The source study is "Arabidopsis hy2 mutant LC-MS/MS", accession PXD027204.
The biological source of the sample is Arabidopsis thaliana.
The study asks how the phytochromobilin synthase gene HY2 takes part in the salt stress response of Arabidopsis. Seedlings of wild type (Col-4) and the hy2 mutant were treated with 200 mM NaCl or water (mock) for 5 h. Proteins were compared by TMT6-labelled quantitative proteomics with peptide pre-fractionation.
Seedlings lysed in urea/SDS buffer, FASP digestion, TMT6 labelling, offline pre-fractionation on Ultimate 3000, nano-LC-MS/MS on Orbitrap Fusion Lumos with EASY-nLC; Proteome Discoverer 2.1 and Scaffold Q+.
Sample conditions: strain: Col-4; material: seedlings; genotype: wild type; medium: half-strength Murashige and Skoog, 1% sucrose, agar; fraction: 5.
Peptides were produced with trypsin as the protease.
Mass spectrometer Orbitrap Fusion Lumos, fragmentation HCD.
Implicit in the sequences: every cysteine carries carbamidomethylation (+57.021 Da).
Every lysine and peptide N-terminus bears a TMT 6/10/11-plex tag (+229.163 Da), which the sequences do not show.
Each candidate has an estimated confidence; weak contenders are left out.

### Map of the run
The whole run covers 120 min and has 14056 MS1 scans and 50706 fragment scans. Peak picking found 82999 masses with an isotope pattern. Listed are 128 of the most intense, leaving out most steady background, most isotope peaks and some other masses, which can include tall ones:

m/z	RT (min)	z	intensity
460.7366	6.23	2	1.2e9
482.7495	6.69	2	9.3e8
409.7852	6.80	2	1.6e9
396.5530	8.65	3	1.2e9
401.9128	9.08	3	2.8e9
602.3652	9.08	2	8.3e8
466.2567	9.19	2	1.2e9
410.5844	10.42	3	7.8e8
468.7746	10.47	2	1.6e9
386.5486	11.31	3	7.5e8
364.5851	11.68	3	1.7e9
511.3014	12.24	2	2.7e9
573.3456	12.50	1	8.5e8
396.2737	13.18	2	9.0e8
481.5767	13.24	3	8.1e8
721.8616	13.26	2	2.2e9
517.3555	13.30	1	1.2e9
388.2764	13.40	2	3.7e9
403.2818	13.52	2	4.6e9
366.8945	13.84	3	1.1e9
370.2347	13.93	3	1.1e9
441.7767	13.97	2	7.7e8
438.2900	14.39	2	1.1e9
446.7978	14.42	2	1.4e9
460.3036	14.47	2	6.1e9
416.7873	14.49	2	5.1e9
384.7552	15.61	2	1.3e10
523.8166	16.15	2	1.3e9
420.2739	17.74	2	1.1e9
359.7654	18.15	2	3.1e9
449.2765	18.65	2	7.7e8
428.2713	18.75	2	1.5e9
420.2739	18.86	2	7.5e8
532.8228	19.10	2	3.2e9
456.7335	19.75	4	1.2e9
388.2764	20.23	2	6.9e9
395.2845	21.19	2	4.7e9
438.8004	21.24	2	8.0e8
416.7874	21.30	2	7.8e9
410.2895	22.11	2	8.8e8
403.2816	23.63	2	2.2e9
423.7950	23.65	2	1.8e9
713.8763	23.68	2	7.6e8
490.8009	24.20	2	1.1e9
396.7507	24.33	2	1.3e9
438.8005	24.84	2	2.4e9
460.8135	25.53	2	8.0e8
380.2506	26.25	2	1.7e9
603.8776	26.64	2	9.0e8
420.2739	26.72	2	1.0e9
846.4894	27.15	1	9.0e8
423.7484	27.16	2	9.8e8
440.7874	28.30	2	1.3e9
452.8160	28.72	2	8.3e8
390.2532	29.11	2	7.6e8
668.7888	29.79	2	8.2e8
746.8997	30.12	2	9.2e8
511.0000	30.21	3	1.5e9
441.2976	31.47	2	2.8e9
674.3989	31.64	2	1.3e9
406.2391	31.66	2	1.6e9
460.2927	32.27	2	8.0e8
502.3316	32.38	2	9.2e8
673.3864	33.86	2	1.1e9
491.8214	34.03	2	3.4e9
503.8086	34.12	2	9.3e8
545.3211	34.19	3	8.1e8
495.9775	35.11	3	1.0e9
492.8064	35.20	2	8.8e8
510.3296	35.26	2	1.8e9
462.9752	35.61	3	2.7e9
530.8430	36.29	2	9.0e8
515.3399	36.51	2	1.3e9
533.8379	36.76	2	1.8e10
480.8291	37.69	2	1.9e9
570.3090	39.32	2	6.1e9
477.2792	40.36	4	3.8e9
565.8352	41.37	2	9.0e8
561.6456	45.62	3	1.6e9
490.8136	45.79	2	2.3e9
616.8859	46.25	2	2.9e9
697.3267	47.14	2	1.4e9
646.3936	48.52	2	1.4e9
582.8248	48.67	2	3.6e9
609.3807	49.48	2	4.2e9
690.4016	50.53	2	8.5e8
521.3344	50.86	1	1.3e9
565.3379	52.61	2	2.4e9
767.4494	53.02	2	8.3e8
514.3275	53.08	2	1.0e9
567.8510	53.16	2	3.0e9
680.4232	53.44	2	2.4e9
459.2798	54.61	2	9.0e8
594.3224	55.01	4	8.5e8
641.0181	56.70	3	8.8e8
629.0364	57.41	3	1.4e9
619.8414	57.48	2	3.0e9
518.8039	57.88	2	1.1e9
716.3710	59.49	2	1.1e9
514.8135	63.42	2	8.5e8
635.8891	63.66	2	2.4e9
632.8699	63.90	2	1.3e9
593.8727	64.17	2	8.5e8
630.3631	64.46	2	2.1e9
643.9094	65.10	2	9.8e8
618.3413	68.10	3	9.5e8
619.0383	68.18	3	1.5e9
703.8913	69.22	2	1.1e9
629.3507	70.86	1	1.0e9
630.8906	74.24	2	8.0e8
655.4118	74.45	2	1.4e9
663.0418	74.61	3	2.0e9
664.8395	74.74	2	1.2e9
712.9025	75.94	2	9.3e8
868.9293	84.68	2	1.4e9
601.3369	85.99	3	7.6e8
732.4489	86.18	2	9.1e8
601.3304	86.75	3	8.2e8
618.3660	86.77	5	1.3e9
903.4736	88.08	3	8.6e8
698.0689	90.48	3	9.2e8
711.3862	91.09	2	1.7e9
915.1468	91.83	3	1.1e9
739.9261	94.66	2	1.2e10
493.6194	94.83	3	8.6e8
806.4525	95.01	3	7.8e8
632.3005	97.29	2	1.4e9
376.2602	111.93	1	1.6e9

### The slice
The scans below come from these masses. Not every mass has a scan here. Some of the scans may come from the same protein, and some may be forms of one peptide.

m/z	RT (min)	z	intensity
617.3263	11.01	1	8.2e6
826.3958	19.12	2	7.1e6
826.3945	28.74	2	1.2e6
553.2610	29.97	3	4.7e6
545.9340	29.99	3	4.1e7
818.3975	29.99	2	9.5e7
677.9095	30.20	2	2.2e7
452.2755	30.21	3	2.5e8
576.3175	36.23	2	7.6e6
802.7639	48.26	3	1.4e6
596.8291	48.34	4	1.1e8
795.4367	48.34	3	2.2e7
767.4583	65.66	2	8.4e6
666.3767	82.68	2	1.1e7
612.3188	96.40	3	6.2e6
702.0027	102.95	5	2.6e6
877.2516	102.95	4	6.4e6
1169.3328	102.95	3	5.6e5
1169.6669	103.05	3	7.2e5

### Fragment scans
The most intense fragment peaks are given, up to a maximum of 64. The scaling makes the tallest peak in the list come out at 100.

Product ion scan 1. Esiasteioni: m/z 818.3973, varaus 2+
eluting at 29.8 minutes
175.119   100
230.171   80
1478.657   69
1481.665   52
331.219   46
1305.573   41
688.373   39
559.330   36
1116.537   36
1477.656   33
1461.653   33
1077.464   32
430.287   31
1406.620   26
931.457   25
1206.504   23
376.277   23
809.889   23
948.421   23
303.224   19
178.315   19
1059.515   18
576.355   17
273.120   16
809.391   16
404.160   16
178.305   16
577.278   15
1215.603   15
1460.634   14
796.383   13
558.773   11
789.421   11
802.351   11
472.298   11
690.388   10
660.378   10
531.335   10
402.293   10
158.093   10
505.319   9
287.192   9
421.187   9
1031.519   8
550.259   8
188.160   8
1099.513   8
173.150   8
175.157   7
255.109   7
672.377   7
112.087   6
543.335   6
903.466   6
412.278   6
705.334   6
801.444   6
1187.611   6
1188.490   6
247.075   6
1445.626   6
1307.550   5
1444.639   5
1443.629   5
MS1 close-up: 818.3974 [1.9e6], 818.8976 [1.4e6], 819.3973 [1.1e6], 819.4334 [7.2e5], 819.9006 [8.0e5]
Sequence: TVEEENQGVMDR
Conf.: confident, 99%
Explained peaks: 175.119: y1, 230.171: tag ion, 331.219: b1, 1305.573: y11, 688.373: b4, 559.330: b3, 1116.537: b8, 1077.464: y9, 430.287: b2, 931.457: b6, 1206.504: y10, 809.889: parent-NH3++, 948.421: y8, 303.224: a1, 1059.515: b7, 273.120: y2-NH3, 809.391: parent-H2O++, 404.160: y3-NH3, 577.278: y5, 1215.603: b9, 802.351: y7-NH3, 660.378: a4, 531.335: a3, 402.293: a2, 158.093: y1-NH3, 421.187: y3, 1031.519: a7, 1099.513: b8-NH3, 112.087: imm R-NH3, 903.466: a6, 412.278: b2-H2O, 705.334: y6, 1187.611: a9, 1188.490: y10-H2O, 247.075: int(MD), 1444.639: b11-NH3

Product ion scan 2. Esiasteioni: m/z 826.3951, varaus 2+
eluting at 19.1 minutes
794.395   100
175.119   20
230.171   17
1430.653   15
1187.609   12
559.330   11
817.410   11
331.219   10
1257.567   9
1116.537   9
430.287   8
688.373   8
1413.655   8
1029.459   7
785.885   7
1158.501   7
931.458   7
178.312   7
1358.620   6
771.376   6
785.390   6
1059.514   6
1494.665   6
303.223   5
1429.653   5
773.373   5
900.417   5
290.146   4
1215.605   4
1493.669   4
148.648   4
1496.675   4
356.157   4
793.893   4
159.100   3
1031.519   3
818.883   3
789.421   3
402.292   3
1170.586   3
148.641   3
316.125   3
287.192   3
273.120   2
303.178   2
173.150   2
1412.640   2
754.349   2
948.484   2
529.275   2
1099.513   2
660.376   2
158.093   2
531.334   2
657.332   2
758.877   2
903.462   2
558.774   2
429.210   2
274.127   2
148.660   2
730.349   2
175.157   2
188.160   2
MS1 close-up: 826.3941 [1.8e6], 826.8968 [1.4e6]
Relative to scan 1, this peptide measures about 16.00 Da heavier. Recurring here: that scan's b2, b3, b4, b6, b7, b8, b9 and y1.
Sequence: TVEEENQGVM(+15.99)DR
Conf.: confident, 99%
Explained peaks: 794.395: parent-CH4SO++, 175.119: y1, 230.171: tag ion, 1187.609: a9, 559.330: b3, 817.410: b5, 331.219: b1, 1257.567: y11-CH4SO, 1116.537: b8, 430.287: b2, 688.373: b4, 1029.459: y9-CH4SO, 1158.501: y10-CH4SO, 931.458: b6, 771.376: y7-CH4SO, 1059.514: b7, 303.223: a1, 900.417: y8-CH4SO, 290.146: y2, 1215.605: b9, 1031.519: a7, 789.421: a5, 402.292: a2, 273.120: y2-NH3, 529.275: y5-CH4SO, 1099.513: b8-NH3, 660.376: a4, 158.093: y1-NH3, 531.334: a3, 657.332: y6-CH4SO, 903.462: a6

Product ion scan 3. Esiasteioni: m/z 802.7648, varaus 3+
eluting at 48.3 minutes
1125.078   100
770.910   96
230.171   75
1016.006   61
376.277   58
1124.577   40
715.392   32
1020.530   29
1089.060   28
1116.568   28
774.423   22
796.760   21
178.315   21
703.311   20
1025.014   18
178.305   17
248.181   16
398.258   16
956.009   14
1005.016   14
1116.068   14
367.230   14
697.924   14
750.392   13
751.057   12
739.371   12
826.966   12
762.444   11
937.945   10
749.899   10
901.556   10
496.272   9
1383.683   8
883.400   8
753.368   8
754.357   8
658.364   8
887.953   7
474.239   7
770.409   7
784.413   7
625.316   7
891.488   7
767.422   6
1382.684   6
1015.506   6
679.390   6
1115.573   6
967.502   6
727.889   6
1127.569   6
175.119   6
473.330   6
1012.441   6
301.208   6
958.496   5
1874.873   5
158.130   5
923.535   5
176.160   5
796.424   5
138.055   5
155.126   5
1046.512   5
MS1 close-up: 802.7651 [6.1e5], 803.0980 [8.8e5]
Sequence: unknown

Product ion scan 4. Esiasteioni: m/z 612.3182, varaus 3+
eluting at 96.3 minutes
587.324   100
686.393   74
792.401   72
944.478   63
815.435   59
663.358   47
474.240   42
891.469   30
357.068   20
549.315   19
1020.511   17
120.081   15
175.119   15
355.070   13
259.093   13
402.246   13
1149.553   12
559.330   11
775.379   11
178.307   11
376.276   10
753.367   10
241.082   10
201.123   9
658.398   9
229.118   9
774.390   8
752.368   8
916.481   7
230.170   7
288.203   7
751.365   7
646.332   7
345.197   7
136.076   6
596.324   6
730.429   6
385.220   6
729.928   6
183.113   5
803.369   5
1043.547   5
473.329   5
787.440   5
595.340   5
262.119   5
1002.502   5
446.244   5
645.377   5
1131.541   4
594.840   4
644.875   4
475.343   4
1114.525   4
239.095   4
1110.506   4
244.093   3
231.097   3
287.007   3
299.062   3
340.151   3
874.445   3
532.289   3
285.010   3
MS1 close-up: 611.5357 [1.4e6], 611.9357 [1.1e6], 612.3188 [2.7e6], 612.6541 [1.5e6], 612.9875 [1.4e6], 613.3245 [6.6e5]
Sequence: DELVEEVENFNIR
Conf.: confident, 99%
Explained peaks: 587.324: b3, 686.393: b4, 792.401: y6, 944.478: b6, 815.435: b5, 663.358: y5, 474.240: b2, 891.469: y7, 549.315: y4, 1020.511: y8, 120.081: imm F, 175.119: y1, 259.093: int(EE), 402.246: y3, 1149.553: y9, 559.330: a3, 775.379: y6-NH3, 241.082: int(EE-H2O), 201.123: int(VE-CO), 658.398: a4, 229.118: int(VE), 774.390: y6-H2O, 916.481: a6, 230.170: tag ion, 288.203: y2, 646.332: y5-NH3, 345.197: b1, 385.220: y3-NH3, 1043.547: b7, 787.440: a5, 262.119: int(NF), 1002.502: y8-H2O, 1131.541: y9-H2O, 244.093: int(EN), 231.097: int(EE-CO), 874.445: y7-NH3, 532.289: y4-NH3

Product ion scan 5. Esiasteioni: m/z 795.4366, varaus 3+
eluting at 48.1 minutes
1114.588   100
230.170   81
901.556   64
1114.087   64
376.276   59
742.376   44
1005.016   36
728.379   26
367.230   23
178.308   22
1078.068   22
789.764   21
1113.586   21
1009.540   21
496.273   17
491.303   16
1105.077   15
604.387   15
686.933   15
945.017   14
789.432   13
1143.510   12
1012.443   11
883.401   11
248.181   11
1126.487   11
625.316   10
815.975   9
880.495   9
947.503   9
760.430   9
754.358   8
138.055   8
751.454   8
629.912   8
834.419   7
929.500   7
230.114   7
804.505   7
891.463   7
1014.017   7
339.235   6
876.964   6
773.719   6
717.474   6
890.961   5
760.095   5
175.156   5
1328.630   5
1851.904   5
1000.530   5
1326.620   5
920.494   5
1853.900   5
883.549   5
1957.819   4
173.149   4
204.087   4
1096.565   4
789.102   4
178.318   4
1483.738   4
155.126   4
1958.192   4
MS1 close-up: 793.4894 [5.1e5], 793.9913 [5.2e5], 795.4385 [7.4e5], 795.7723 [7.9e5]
Sequence: HEEEEENKPSLLDK
Conf.: confident, 99%
Explained peaks: 230.170: tag ion, 901.556: y6, 376.276: y1, 742.376: b8++, 1005.016: b13++, 367.230: b1, 789.764: parent-NH3+++, 1009.540: y13++, 496.273: b2, 491.303: y2, 604.387: y3, 686.933: y8++, 945.017: y12++, 789.432: parent-H2O+++, 1012.443: b6, 883.401: b5, 1126.487: b7, 625.316: b3, 815.975: y10++, 880.495: y11++, 947.503: b12++, 754.358: b4, 751.454: y9++, 629.912: y7++, 834.419: b10++, 804.505: y5, 891.463: b11++ iso1, 339.235: a1, 717.474: y4, 890.961: b11++, 1000.530: y13-H2O++, 883.549: y6-H2O, 1483.738: b8

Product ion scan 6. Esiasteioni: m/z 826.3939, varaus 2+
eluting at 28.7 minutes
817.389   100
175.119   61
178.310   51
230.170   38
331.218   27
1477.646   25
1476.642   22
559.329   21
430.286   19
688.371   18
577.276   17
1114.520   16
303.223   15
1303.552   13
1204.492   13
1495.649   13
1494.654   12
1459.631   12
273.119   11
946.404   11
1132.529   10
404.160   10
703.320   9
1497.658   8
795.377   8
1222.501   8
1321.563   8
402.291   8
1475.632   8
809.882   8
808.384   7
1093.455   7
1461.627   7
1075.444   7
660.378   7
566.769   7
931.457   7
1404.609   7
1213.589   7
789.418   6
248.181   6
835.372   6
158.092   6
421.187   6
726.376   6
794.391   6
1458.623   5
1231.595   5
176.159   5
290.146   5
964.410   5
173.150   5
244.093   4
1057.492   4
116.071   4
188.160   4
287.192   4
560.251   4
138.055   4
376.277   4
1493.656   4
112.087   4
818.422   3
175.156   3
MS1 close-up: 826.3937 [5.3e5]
Same precursor as scan 2, but 10 min later. Recurring here: scan 2's b1, b2, b3, b4, b6, y1 and y2.
Sequence: TVEEENQGVM(+15.99)DR
Conf.: confident, 99%
Explained peaks: 817.389: parent-H2O++, 175.119: y1, 230.170: tag ion, 331.218: b1, 559.329: b3, 430.286: b2, 688.371: b4, 303.223: a1, 1303.552: y11-H2O, 1204.492: y10-H2O, 273.119: y2-NH3, 946.404: y8-H2O, 703.320: y6-H2O, 1222.501: y10, 1321.563: y11, 402.291: a2, 1093.455: y9, 1075.444: y9-H2O, 660.378: a4, 931.457: b6, 835.372: y7, 158.092: y1-NH3, 794.391: parent-CH4SO++, 290.146: y2, 964.410: y8, 244.093: int(EN), 112.087: imm R-NH3

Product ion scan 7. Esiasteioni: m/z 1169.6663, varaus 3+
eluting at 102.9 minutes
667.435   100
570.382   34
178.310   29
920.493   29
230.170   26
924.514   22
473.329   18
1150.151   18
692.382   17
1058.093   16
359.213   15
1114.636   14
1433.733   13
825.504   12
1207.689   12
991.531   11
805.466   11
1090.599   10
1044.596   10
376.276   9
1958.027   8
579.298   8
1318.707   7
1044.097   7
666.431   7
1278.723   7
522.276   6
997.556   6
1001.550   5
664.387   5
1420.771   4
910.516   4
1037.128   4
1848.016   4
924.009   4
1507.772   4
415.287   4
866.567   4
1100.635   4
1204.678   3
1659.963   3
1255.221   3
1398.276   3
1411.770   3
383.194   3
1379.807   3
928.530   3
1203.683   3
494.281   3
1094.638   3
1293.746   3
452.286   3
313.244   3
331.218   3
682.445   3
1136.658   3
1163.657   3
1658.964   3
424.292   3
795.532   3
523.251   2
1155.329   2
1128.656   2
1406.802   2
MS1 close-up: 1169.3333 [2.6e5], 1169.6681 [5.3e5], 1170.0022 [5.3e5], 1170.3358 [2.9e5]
Sequence: EYGLIDAVIDDGKPGLIAPIGDGTPPPK via the M+1 peak
Conf.: confident, 99%
Explained peaks: 667.435: y4, 570.382: y3, 920.493: b6, 230.170: tag ion, 924.514: b13++, 473.329: y2, 1150.151: b18++, 692.382: b4, 1058.093: b16++, 359.213: b1, 1114.636: b17++, 1433.733: b11, 825.504: y6, 1207.689: y10, 991.531: b7, 805.466: b5, 1090.599: b8, 376.276: y1, 579.298: b3, 1318.707: b10, 1278.723: y11, 522.276: b2, 997.556: y8, 1001.550: b15++, 664.387: a4, 1037.128: y17++, 1848.016: b13, 415.287: int(GK), 1204.678: b9 iso1, 1659.963: y15 iso1, 1255.221: b20++, 1411.770: b24-NH3++, 383.194: int(PIGD), 1203.683: b9, 494.281: a2, 1094.638: y18++, 1293.746: y22++, 452.286: int(PGLIA), 331.218: a1, 1163.657: parent-NH3+++, 1658.964: y15

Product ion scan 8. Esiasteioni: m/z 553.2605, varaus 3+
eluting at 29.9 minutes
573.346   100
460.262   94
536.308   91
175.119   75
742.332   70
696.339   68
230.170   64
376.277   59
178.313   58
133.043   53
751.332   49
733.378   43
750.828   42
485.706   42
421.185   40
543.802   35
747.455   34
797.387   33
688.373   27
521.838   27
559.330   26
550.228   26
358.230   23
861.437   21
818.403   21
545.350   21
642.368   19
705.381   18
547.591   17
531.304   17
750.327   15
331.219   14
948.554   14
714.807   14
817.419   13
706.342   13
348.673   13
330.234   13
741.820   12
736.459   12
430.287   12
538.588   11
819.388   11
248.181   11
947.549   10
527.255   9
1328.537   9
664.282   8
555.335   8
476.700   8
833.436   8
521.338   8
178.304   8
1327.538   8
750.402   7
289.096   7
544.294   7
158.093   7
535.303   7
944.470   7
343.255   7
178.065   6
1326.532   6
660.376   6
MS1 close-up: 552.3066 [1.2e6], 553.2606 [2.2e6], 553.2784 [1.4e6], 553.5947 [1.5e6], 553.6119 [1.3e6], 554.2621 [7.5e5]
Relative to scan 1, the neutral mass is about 21.98 Da heavier. Shared peaks include that scan's b1, b2, b3, b4, y1 and y3.
Sequence: TVEEENQGVMDR and a sodium ion in place of a proton (+21.982 Da), position not fixed by the fragments
Conf.: probable, 90%
Explained peaks: 175.119: y1, 230.170: tag ion, 485.706: y8++, 421.185: y3, 688.373: b4, 559.330: b3, 550.228: y9++, 547.591: parent-NH3+++, 331.219: b1, 430.287: b2, 664.282: y11++, 476.700: y8-H2O++, 158.093: y1-NH3, 660.376: a4

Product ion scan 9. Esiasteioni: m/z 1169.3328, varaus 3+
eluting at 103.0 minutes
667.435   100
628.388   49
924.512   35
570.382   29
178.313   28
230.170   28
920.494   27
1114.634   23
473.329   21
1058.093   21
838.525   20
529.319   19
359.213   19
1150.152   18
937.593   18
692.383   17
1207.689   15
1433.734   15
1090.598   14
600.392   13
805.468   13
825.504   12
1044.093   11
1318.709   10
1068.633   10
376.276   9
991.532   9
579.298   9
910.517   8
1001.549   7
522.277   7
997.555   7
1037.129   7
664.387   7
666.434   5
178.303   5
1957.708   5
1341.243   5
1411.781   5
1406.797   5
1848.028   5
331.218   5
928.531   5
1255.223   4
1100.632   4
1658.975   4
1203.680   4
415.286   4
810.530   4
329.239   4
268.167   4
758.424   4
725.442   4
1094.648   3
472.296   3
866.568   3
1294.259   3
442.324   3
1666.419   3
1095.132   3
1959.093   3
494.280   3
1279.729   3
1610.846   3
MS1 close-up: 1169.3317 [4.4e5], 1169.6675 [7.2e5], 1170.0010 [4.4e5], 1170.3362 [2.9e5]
Sequence: EYGLIDAVIDDGKPGLIAPIGDGTPPPK
Conf.: confident, 99%
Explained peaks: 667.435: y4, 924.512: b13++, 570.382: y3, 230.170: tag ion, 920.494: b6, 1114.634: b17++, 473.329: y2, 1058.093: b16++, 359.213: b1, 1150.152: b18++, 692.383: b4, 1207.689: y10, 1433.734: b11, 1090.598: b8, 805.468: b5, 825.504: y6, 1318.709: b10, 376.276: y1, 991.532: b7, 579.298: b3, 1001.549: b15++, 522.277: b2, 997.555: y8, 1037.129: y17++, 664.387: a4, 1341.243: b22++, 1848.028: b13, 331.218: a1, 1255.223: b20++, 1658.975: y15, 1203.680: b9, 415.286: int(GK), 268.167: int(PGL), 1094.648: y18++, 494.280: a2

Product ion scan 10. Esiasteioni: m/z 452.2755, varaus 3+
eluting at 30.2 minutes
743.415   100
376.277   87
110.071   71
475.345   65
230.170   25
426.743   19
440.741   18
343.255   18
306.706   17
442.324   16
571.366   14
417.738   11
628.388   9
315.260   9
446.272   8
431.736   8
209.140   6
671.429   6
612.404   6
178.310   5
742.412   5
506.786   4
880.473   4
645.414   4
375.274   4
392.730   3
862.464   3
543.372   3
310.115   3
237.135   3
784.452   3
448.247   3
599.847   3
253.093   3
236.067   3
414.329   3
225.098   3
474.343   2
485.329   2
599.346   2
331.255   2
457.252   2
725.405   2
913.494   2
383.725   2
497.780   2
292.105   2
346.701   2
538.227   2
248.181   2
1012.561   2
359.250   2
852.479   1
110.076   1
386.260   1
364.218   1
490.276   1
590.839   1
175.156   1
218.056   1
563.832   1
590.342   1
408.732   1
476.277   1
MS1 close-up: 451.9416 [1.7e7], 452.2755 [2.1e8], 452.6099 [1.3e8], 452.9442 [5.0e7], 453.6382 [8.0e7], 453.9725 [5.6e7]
Sequence: IVEGDHVK
Conf.: confident, 99%
Explained peaks: 743.415: b5, 376.277: y1, 110.071: imm H, 475.345: y2, 230.170: tag ion, 440.741: b6++, 343.255: b1, 306.706: y3++, 442.324: b2, 571.366: b3, 628.388: b4, 315.260: a1, 446.272: parent-H2O+++, 431.736: b6-H2O++, 209.140: int(HV-CO), 612.404: y3, 506.786: y7++, 880.473: b6, 392.730: y5++, 862.464: b6-H2O, 543.372: a3, 310.115: int(GDH), 237.135: int(HV), 784.452: y5, 448.247: y6-H2O++, 253.093: int(DH), 414.329: a2, 225.098: int(DH-CO), 457.252: y6++, 725.405: b5-H2O, 913.494: y6, 383.725: y5-H2O++, 497.780: y7-H2O++, 1012.561: y7, 359.250: y1-NH3, 852.479: a6, 364.218: y4++, 490.276: b7++

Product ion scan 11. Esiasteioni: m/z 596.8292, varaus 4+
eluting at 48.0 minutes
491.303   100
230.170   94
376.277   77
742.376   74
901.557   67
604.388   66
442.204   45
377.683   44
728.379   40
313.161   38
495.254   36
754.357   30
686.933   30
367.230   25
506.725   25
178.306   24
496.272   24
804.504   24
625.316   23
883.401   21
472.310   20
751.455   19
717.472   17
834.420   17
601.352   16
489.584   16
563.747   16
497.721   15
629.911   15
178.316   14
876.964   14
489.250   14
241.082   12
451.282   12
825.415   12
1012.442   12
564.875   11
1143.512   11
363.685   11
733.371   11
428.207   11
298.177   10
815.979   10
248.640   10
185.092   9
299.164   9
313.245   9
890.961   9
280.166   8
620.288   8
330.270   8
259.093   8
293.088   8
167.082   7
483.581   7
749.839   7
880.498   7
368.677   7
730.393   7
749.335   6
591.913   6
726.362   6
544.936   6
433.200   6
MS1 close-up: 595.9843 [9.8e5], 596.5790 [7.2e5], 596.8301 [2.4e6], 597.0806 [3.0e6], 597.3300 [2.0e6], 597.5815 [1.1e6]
Same neutral mass as scan 5, in a different charge state and at about the same time. Recurring here: that scan's y4, y5, y6, y7++, y8++, y9++, y10++ and y11++.
Sequence: HEEEEENKPSLLDK
Conf.: confident, 99%
Explained peaks: 491.303: y2, 230.170: tag ion, 376.277: y1, 742.376: b8++, 901.557: y6, 604.388: y3, 442.204: b5++, 377.683: b4++, 313.161: b3++, 495.254: b8+++, 754.357: b4, 686.933: y8++, 367.230: b1, 506.725: b6++, 496.272: b2, 804.504: y5, 625.316: b3, 883.401: b5, 472.310: int(NK), 751.455: y9++, 717.472: y4, 834.420: b10++, 601.352: int(ENK), 563.747: b7++, 497.721: b6-H2O++, 629.911: y7++, 241.082: int(EE-H2O), 451.282: y6++, 825.415: b10-H2O++, 1012.442: b6, 733.371: b8-H2O++, 298.177: int(PSL), 815.979: y10++, 248.640: b2++, 185.092: int(PS), 890.961: b11++, 280.166: int(PSL-H2O), 259.093: int(EE), 167.082: int(PS-H2O), 880.498: y11++, 368.677: b4-H2O++, 730.393: int(EENK), 726.362: a4, 433.200: b5-H2O++

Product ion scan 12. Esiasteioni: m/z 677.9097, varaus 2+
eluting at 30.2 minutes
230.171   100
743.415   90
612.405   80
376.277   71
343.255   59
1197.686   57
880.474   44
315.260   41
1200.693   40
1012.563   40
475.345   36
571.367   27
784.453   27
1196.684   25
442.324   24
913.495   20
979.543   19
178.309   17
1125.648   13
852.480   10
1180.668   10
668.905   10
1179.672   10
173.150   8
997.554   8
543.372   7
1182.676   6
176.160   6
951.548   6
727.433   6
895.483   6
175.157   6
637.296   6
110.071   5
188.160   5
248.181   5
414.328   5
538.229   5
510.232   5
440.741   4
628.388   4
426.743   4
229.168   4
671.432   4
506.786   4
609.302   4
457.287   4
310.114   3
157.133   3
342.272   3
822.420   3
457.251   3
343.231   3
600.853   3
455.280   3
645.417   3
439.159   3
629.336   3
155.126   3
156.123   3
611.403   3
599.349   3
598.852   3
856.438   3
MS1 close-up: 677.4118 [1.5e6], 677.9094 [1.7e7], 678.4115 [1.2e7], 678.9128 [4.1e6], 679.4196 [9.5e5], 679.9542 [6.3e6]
Same neutral mass as scan 10, in a different charge state and at about the same time. Shared peaks include that scan's y1, y2, y3, y5, y6, y6++, y7 and y7++.
Sequence: IVEGDHVK
Conf.: confident, 99%
Explained peaks: 230.171: tag ion, 743.415: b5, 612.405: y3, 376.277: y1, 343.255: b1, 880.474: b6, 315.260: a1, 1012.563: y7, 475.345: y2, 571.367: b3, 784.453: y5, 442.324: b2, 913.495: y6, 979.543: b7, 852.480: a6, 668.905: parent-H2O++, 543.372: a3, 951.548: a7, 727.433: y4, 895.483: y6-H2O, 110.071: imm H, 414.328: a2, 440.741: b6++, 628.388: b4, 506.786: y7++, 310.114: int(GDH), 457.251: y6++, 439.159: int(EGDH)

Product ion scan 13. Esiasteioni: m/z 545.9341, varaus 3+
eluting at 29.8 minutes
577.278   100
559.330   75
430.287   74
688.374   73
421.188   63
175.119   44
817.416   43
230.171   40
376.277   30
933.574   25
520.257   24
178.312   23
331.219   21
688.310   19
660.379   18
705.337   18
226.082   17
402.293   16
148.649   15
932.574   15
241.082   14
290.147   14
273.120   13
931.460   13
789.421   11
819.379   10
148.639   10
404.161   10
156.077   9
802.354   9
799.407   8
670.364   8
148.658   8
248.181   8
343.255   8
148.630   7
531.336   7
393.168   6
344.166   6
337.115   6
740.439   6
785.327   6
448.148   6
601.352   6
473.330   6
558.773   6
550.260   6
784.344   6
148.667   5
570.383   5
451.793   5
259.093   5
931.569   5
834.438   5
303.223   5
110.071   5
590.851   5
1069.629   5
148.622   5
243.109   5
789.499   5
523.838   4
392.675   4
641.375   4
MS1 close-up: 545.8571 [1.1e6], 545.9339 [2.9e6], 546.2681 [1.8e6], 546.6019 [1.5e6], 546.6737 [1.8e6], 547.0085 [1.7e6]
The same neutral mass as scan 1, at another charge and at about the same time. Recurring here: that scan's b2, b3, b4, b6, y1, y3, y5 and y6.
Sequence: TVEEENQGVMDR
Conf.: confident, 99%
Explained peaks: 577.278: y5, 559.330: b3, 430.287: b2, 688.374: b4, 421.188: y3, 175.119: y1, 817.416: b5, 230.171: tag ion, 520.257: y4, 331.219: b1, 688.310: y6-NH3, 660.379: a4, 705.337: y6, 402.293: a2, 241.082: int(EE-H2O), 290.147: y2, 273.120: y2-NH3, 931.460: b6, 789.421: a5, 819.379: y7, 404.161: y3-NH3, 802.354: y7-NH3, 799.407: b5-H2O, 670.364: b4-H2O, 531.336: a3, 344.166: y6-H2O++, 259.093: int(EE), 303.223: a1, 243.109: int(NQ)

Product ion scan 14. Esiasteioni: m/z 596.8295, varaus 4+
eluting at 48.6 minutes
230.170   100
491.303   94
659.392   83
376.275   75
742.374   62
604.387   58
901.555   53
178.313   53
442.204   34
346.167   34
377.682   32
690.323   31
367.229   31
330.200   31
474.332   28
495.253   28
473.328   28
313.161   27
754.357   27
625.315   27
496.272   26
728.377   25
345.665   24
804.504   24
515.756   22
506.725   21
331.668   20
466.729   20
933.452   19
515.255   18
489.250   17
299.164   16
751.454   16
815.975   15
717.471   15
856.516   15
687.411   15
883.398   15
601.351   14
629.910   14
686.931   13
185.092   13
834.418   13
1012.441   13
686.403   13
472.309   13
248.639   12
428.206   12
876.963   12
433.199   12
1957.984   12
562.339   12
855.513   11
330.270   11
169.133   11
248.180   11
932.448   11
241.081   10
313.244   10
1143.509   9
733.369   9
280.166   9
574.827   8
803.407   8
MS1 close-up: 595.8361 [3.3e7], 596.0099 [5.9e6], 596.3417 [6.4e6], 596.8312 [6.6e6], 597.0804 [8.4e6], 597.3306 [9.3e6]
Same neutral mass as scan 5, in a different charge state. Recurring here: scan 5's y3, y4, y5, y6, y7++, y8++, y9++ and y10++.
Sequence: HEEEEENKPSLLDK
Conf.: confident, 99%
Explained peaks: 230.170: tag ion, 491.303: y2, 376.275: y1, 742.374: b8++, 604.387: y3, 901.555: y6, 442.204: b5++, 377.682: b4++, 367.229: b1, 495.253: b8+++, 313.161: b3++, 754.357: b4, 625.315: b3, 496.272: b2, 804.504: y5, 506.725: b6++, 751.454: y9++, 815.975: y10++, 717.471: y4, 883.398: b5, 601.351: int(ENK), 629.910: y7++, 686.931: y8++, 185.092: int(PS), 834.418: b10++, 1012.441: b6, 472.309: int(NK), 248.639: b2++, 433.199: b5-H2O++, 733.369: b8-H2O++

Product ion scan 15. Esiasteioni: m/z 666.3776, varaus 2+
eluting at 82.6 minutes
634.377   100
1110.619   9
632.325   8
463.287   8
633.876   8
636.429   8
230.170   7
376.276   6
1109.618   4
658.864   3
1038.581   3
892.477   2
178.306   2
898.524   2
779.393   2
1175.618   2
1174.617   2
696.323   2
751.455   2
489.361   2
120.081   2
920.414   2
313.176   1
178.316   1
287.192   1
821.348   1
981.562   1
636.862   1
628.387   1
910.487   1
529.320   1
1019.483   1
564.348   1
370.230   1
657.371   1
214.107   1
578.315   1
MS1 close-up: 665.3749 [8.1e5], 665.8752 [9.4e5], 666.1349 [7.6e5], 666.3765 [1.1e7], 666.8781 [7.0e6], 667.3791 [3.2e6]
Sequence: GM(+15.99)FDFLK
Conf.: probable, 90%
Explained peaks: 634.377: parent-CH4SO++, 632.325: b4-CH4SO, 636.429: y3, 230.170: tag ion, 376.276: y1, 892.477: b6-CH4SO, 898.524: y5, 779.393: b5-CH4SO, 696.323: b4, 751.455: y4, 489.361: y2, 120.081: imm F, 287.192: b1, 981.562: y6-CH4SO, 370.230: b2-CH4SO, 657.371: parent-H2O++

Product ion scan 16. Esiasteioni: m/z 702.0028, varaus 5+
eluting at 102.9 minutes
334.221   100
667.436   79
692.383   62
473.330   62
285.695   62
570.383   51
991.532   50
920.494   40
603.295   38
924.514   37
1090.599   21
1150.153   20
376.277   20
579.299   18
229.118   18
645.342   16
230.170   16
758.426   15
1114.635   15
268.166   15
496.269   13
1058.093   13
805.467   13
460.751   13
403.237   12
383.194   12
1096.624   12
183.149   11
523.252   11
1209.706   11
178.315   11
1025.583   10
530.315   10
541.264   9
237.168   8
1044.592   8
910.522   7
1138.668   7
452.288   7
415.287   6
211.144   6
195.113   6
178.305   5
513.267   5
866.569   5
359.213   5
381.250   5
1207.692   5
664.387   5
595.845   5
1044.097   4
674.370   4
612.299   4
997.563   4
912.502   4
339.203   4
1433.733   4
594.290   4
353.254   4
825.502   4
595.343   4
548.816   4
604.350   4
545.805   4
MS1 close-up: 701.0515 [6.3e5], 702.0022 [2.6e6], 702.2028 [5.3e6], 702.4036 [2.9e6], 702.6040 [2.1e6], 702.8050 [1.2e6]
The same neutral mass as scan 9, in a different charge state and at about the same time. The peaks in common include that scan's b18++, y1, y2, y3, y4, y6, y8 and y10.
Sequence: EYGLIDAVIDDGKPGLIAPIGDGTPPPK
Conf.: confident, 99%
Explained peaks: 334.221: y4++, 667.436: y4, 692.383: b4, 473.330: y2, 285.695: y3++, 570.383: y3, 991.532: b7, 920.494: b6, 924.514: b13++, 1090.599: b8, 1150.153: b18++, 376.277: y1, 579.299: b3, 229.118: int(ID), 645.342: int(DDGK), 230.170: tag ion, 1114.635: b17++, 268.166: int(PGL), 1058.093: b16++, 805.467: b5, 383.194: int(PIGD), 183.149: int(PI-CO), 530.315: int(DGK), 541.264: int(PIGDGT), 237.168: y2++, 452.288: int(PGLIA), 415.287: int(GK), 211.144: int(PI), 195.113: int(PP), 359.213: b1, 381.250: int(PGLI), 1207.692: y10, 664.387: a4, 595.845: y10-H2O++ iso1, 674.370: b4-H2O, 997.563: y8, 339.203: int(APIG), 1433.733: b11, 825.502: y6, 595.343: y10-H2O++, 604.350: y10++

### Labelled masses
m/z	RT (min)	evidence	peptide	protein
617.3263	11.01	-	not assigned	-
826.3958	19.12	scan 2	TVEEENQGVM(+15.99)DR	ERD10
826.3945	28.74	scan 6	TVEEENQGVM(+15.99)DR	ERD10
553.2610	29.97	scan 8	TVEEENQGVMDR + a sodium ion in place of a proton (+21.982 Da) (site open)	ERD10
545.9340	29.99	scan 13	TVEEENQGVMDR	ERD10
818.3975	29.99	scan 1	TVEEENQGVMDR	ERD10
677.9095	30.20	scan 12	IVEGDHVK	ERD10
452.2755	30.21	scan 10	IVEGDHVK	ERD10
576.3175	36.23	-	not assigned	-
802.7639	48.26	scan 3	not assigned	-
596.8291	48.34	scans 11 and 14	HEEEEENKPSLLDK	ERD10
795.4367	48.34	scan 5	HEEEEENKPSLLDK	ERD10
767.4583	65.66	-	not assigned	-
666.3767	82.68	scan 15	GM(+15.99)FDFLK	ERD10
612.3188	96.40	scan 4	DELVEEVENFNIR	Protein-lysine N-methyltransferase AT9943_LOCUS4789 (A0A7G2E4J1)
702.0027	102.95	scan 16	EYGLIDAVIDDGKPGLIAPIGDGTPPPK	Protein-lysine N-methyltransferase AT9943_LOCUS4789 (A0A7G2E4J1)
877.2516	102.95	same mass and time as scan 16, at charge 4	EYGLIDAVIDDGKPGLIAPIGDGTPPPK	Protein-lysine N-methyltransferase AT9943_LOCUS4789 (A0A7G2E4J1)
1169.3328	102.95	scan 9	EYGLIDAVIDDGKPGLIAPIGDGTPPPK	Protein-lysine N-methyltransferase AT9943_LOCUS4789 (A0A7G2E4J1)
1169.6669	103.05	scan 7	EYGLIDAVIDDGKPGLIAPIGDGTPPPK via the M+1 peak	Protein-lysine N-methyltransferase AT9943_LOCUS4789 (A0A7G2E4J1)

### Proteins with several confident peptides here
- Scans 1, 2, 5, 6, 8, 10, 11, 12, 13, 14 and 15: 4 peptides of Dehydrin ERD10 (ERD10, P42759). These scans cover residues 31-37, 87-100 and 130-149 of its 260 residues.
- Scans 4, 7, 9 and 16: 2 peptides of Protein-lysine N-methyltransferase AT9943_LOCUS4789 (AT9943_LOCUS4789, A0A7G2E4J1). These scans cover residues 285-297 and 562-589 of its 623 residues.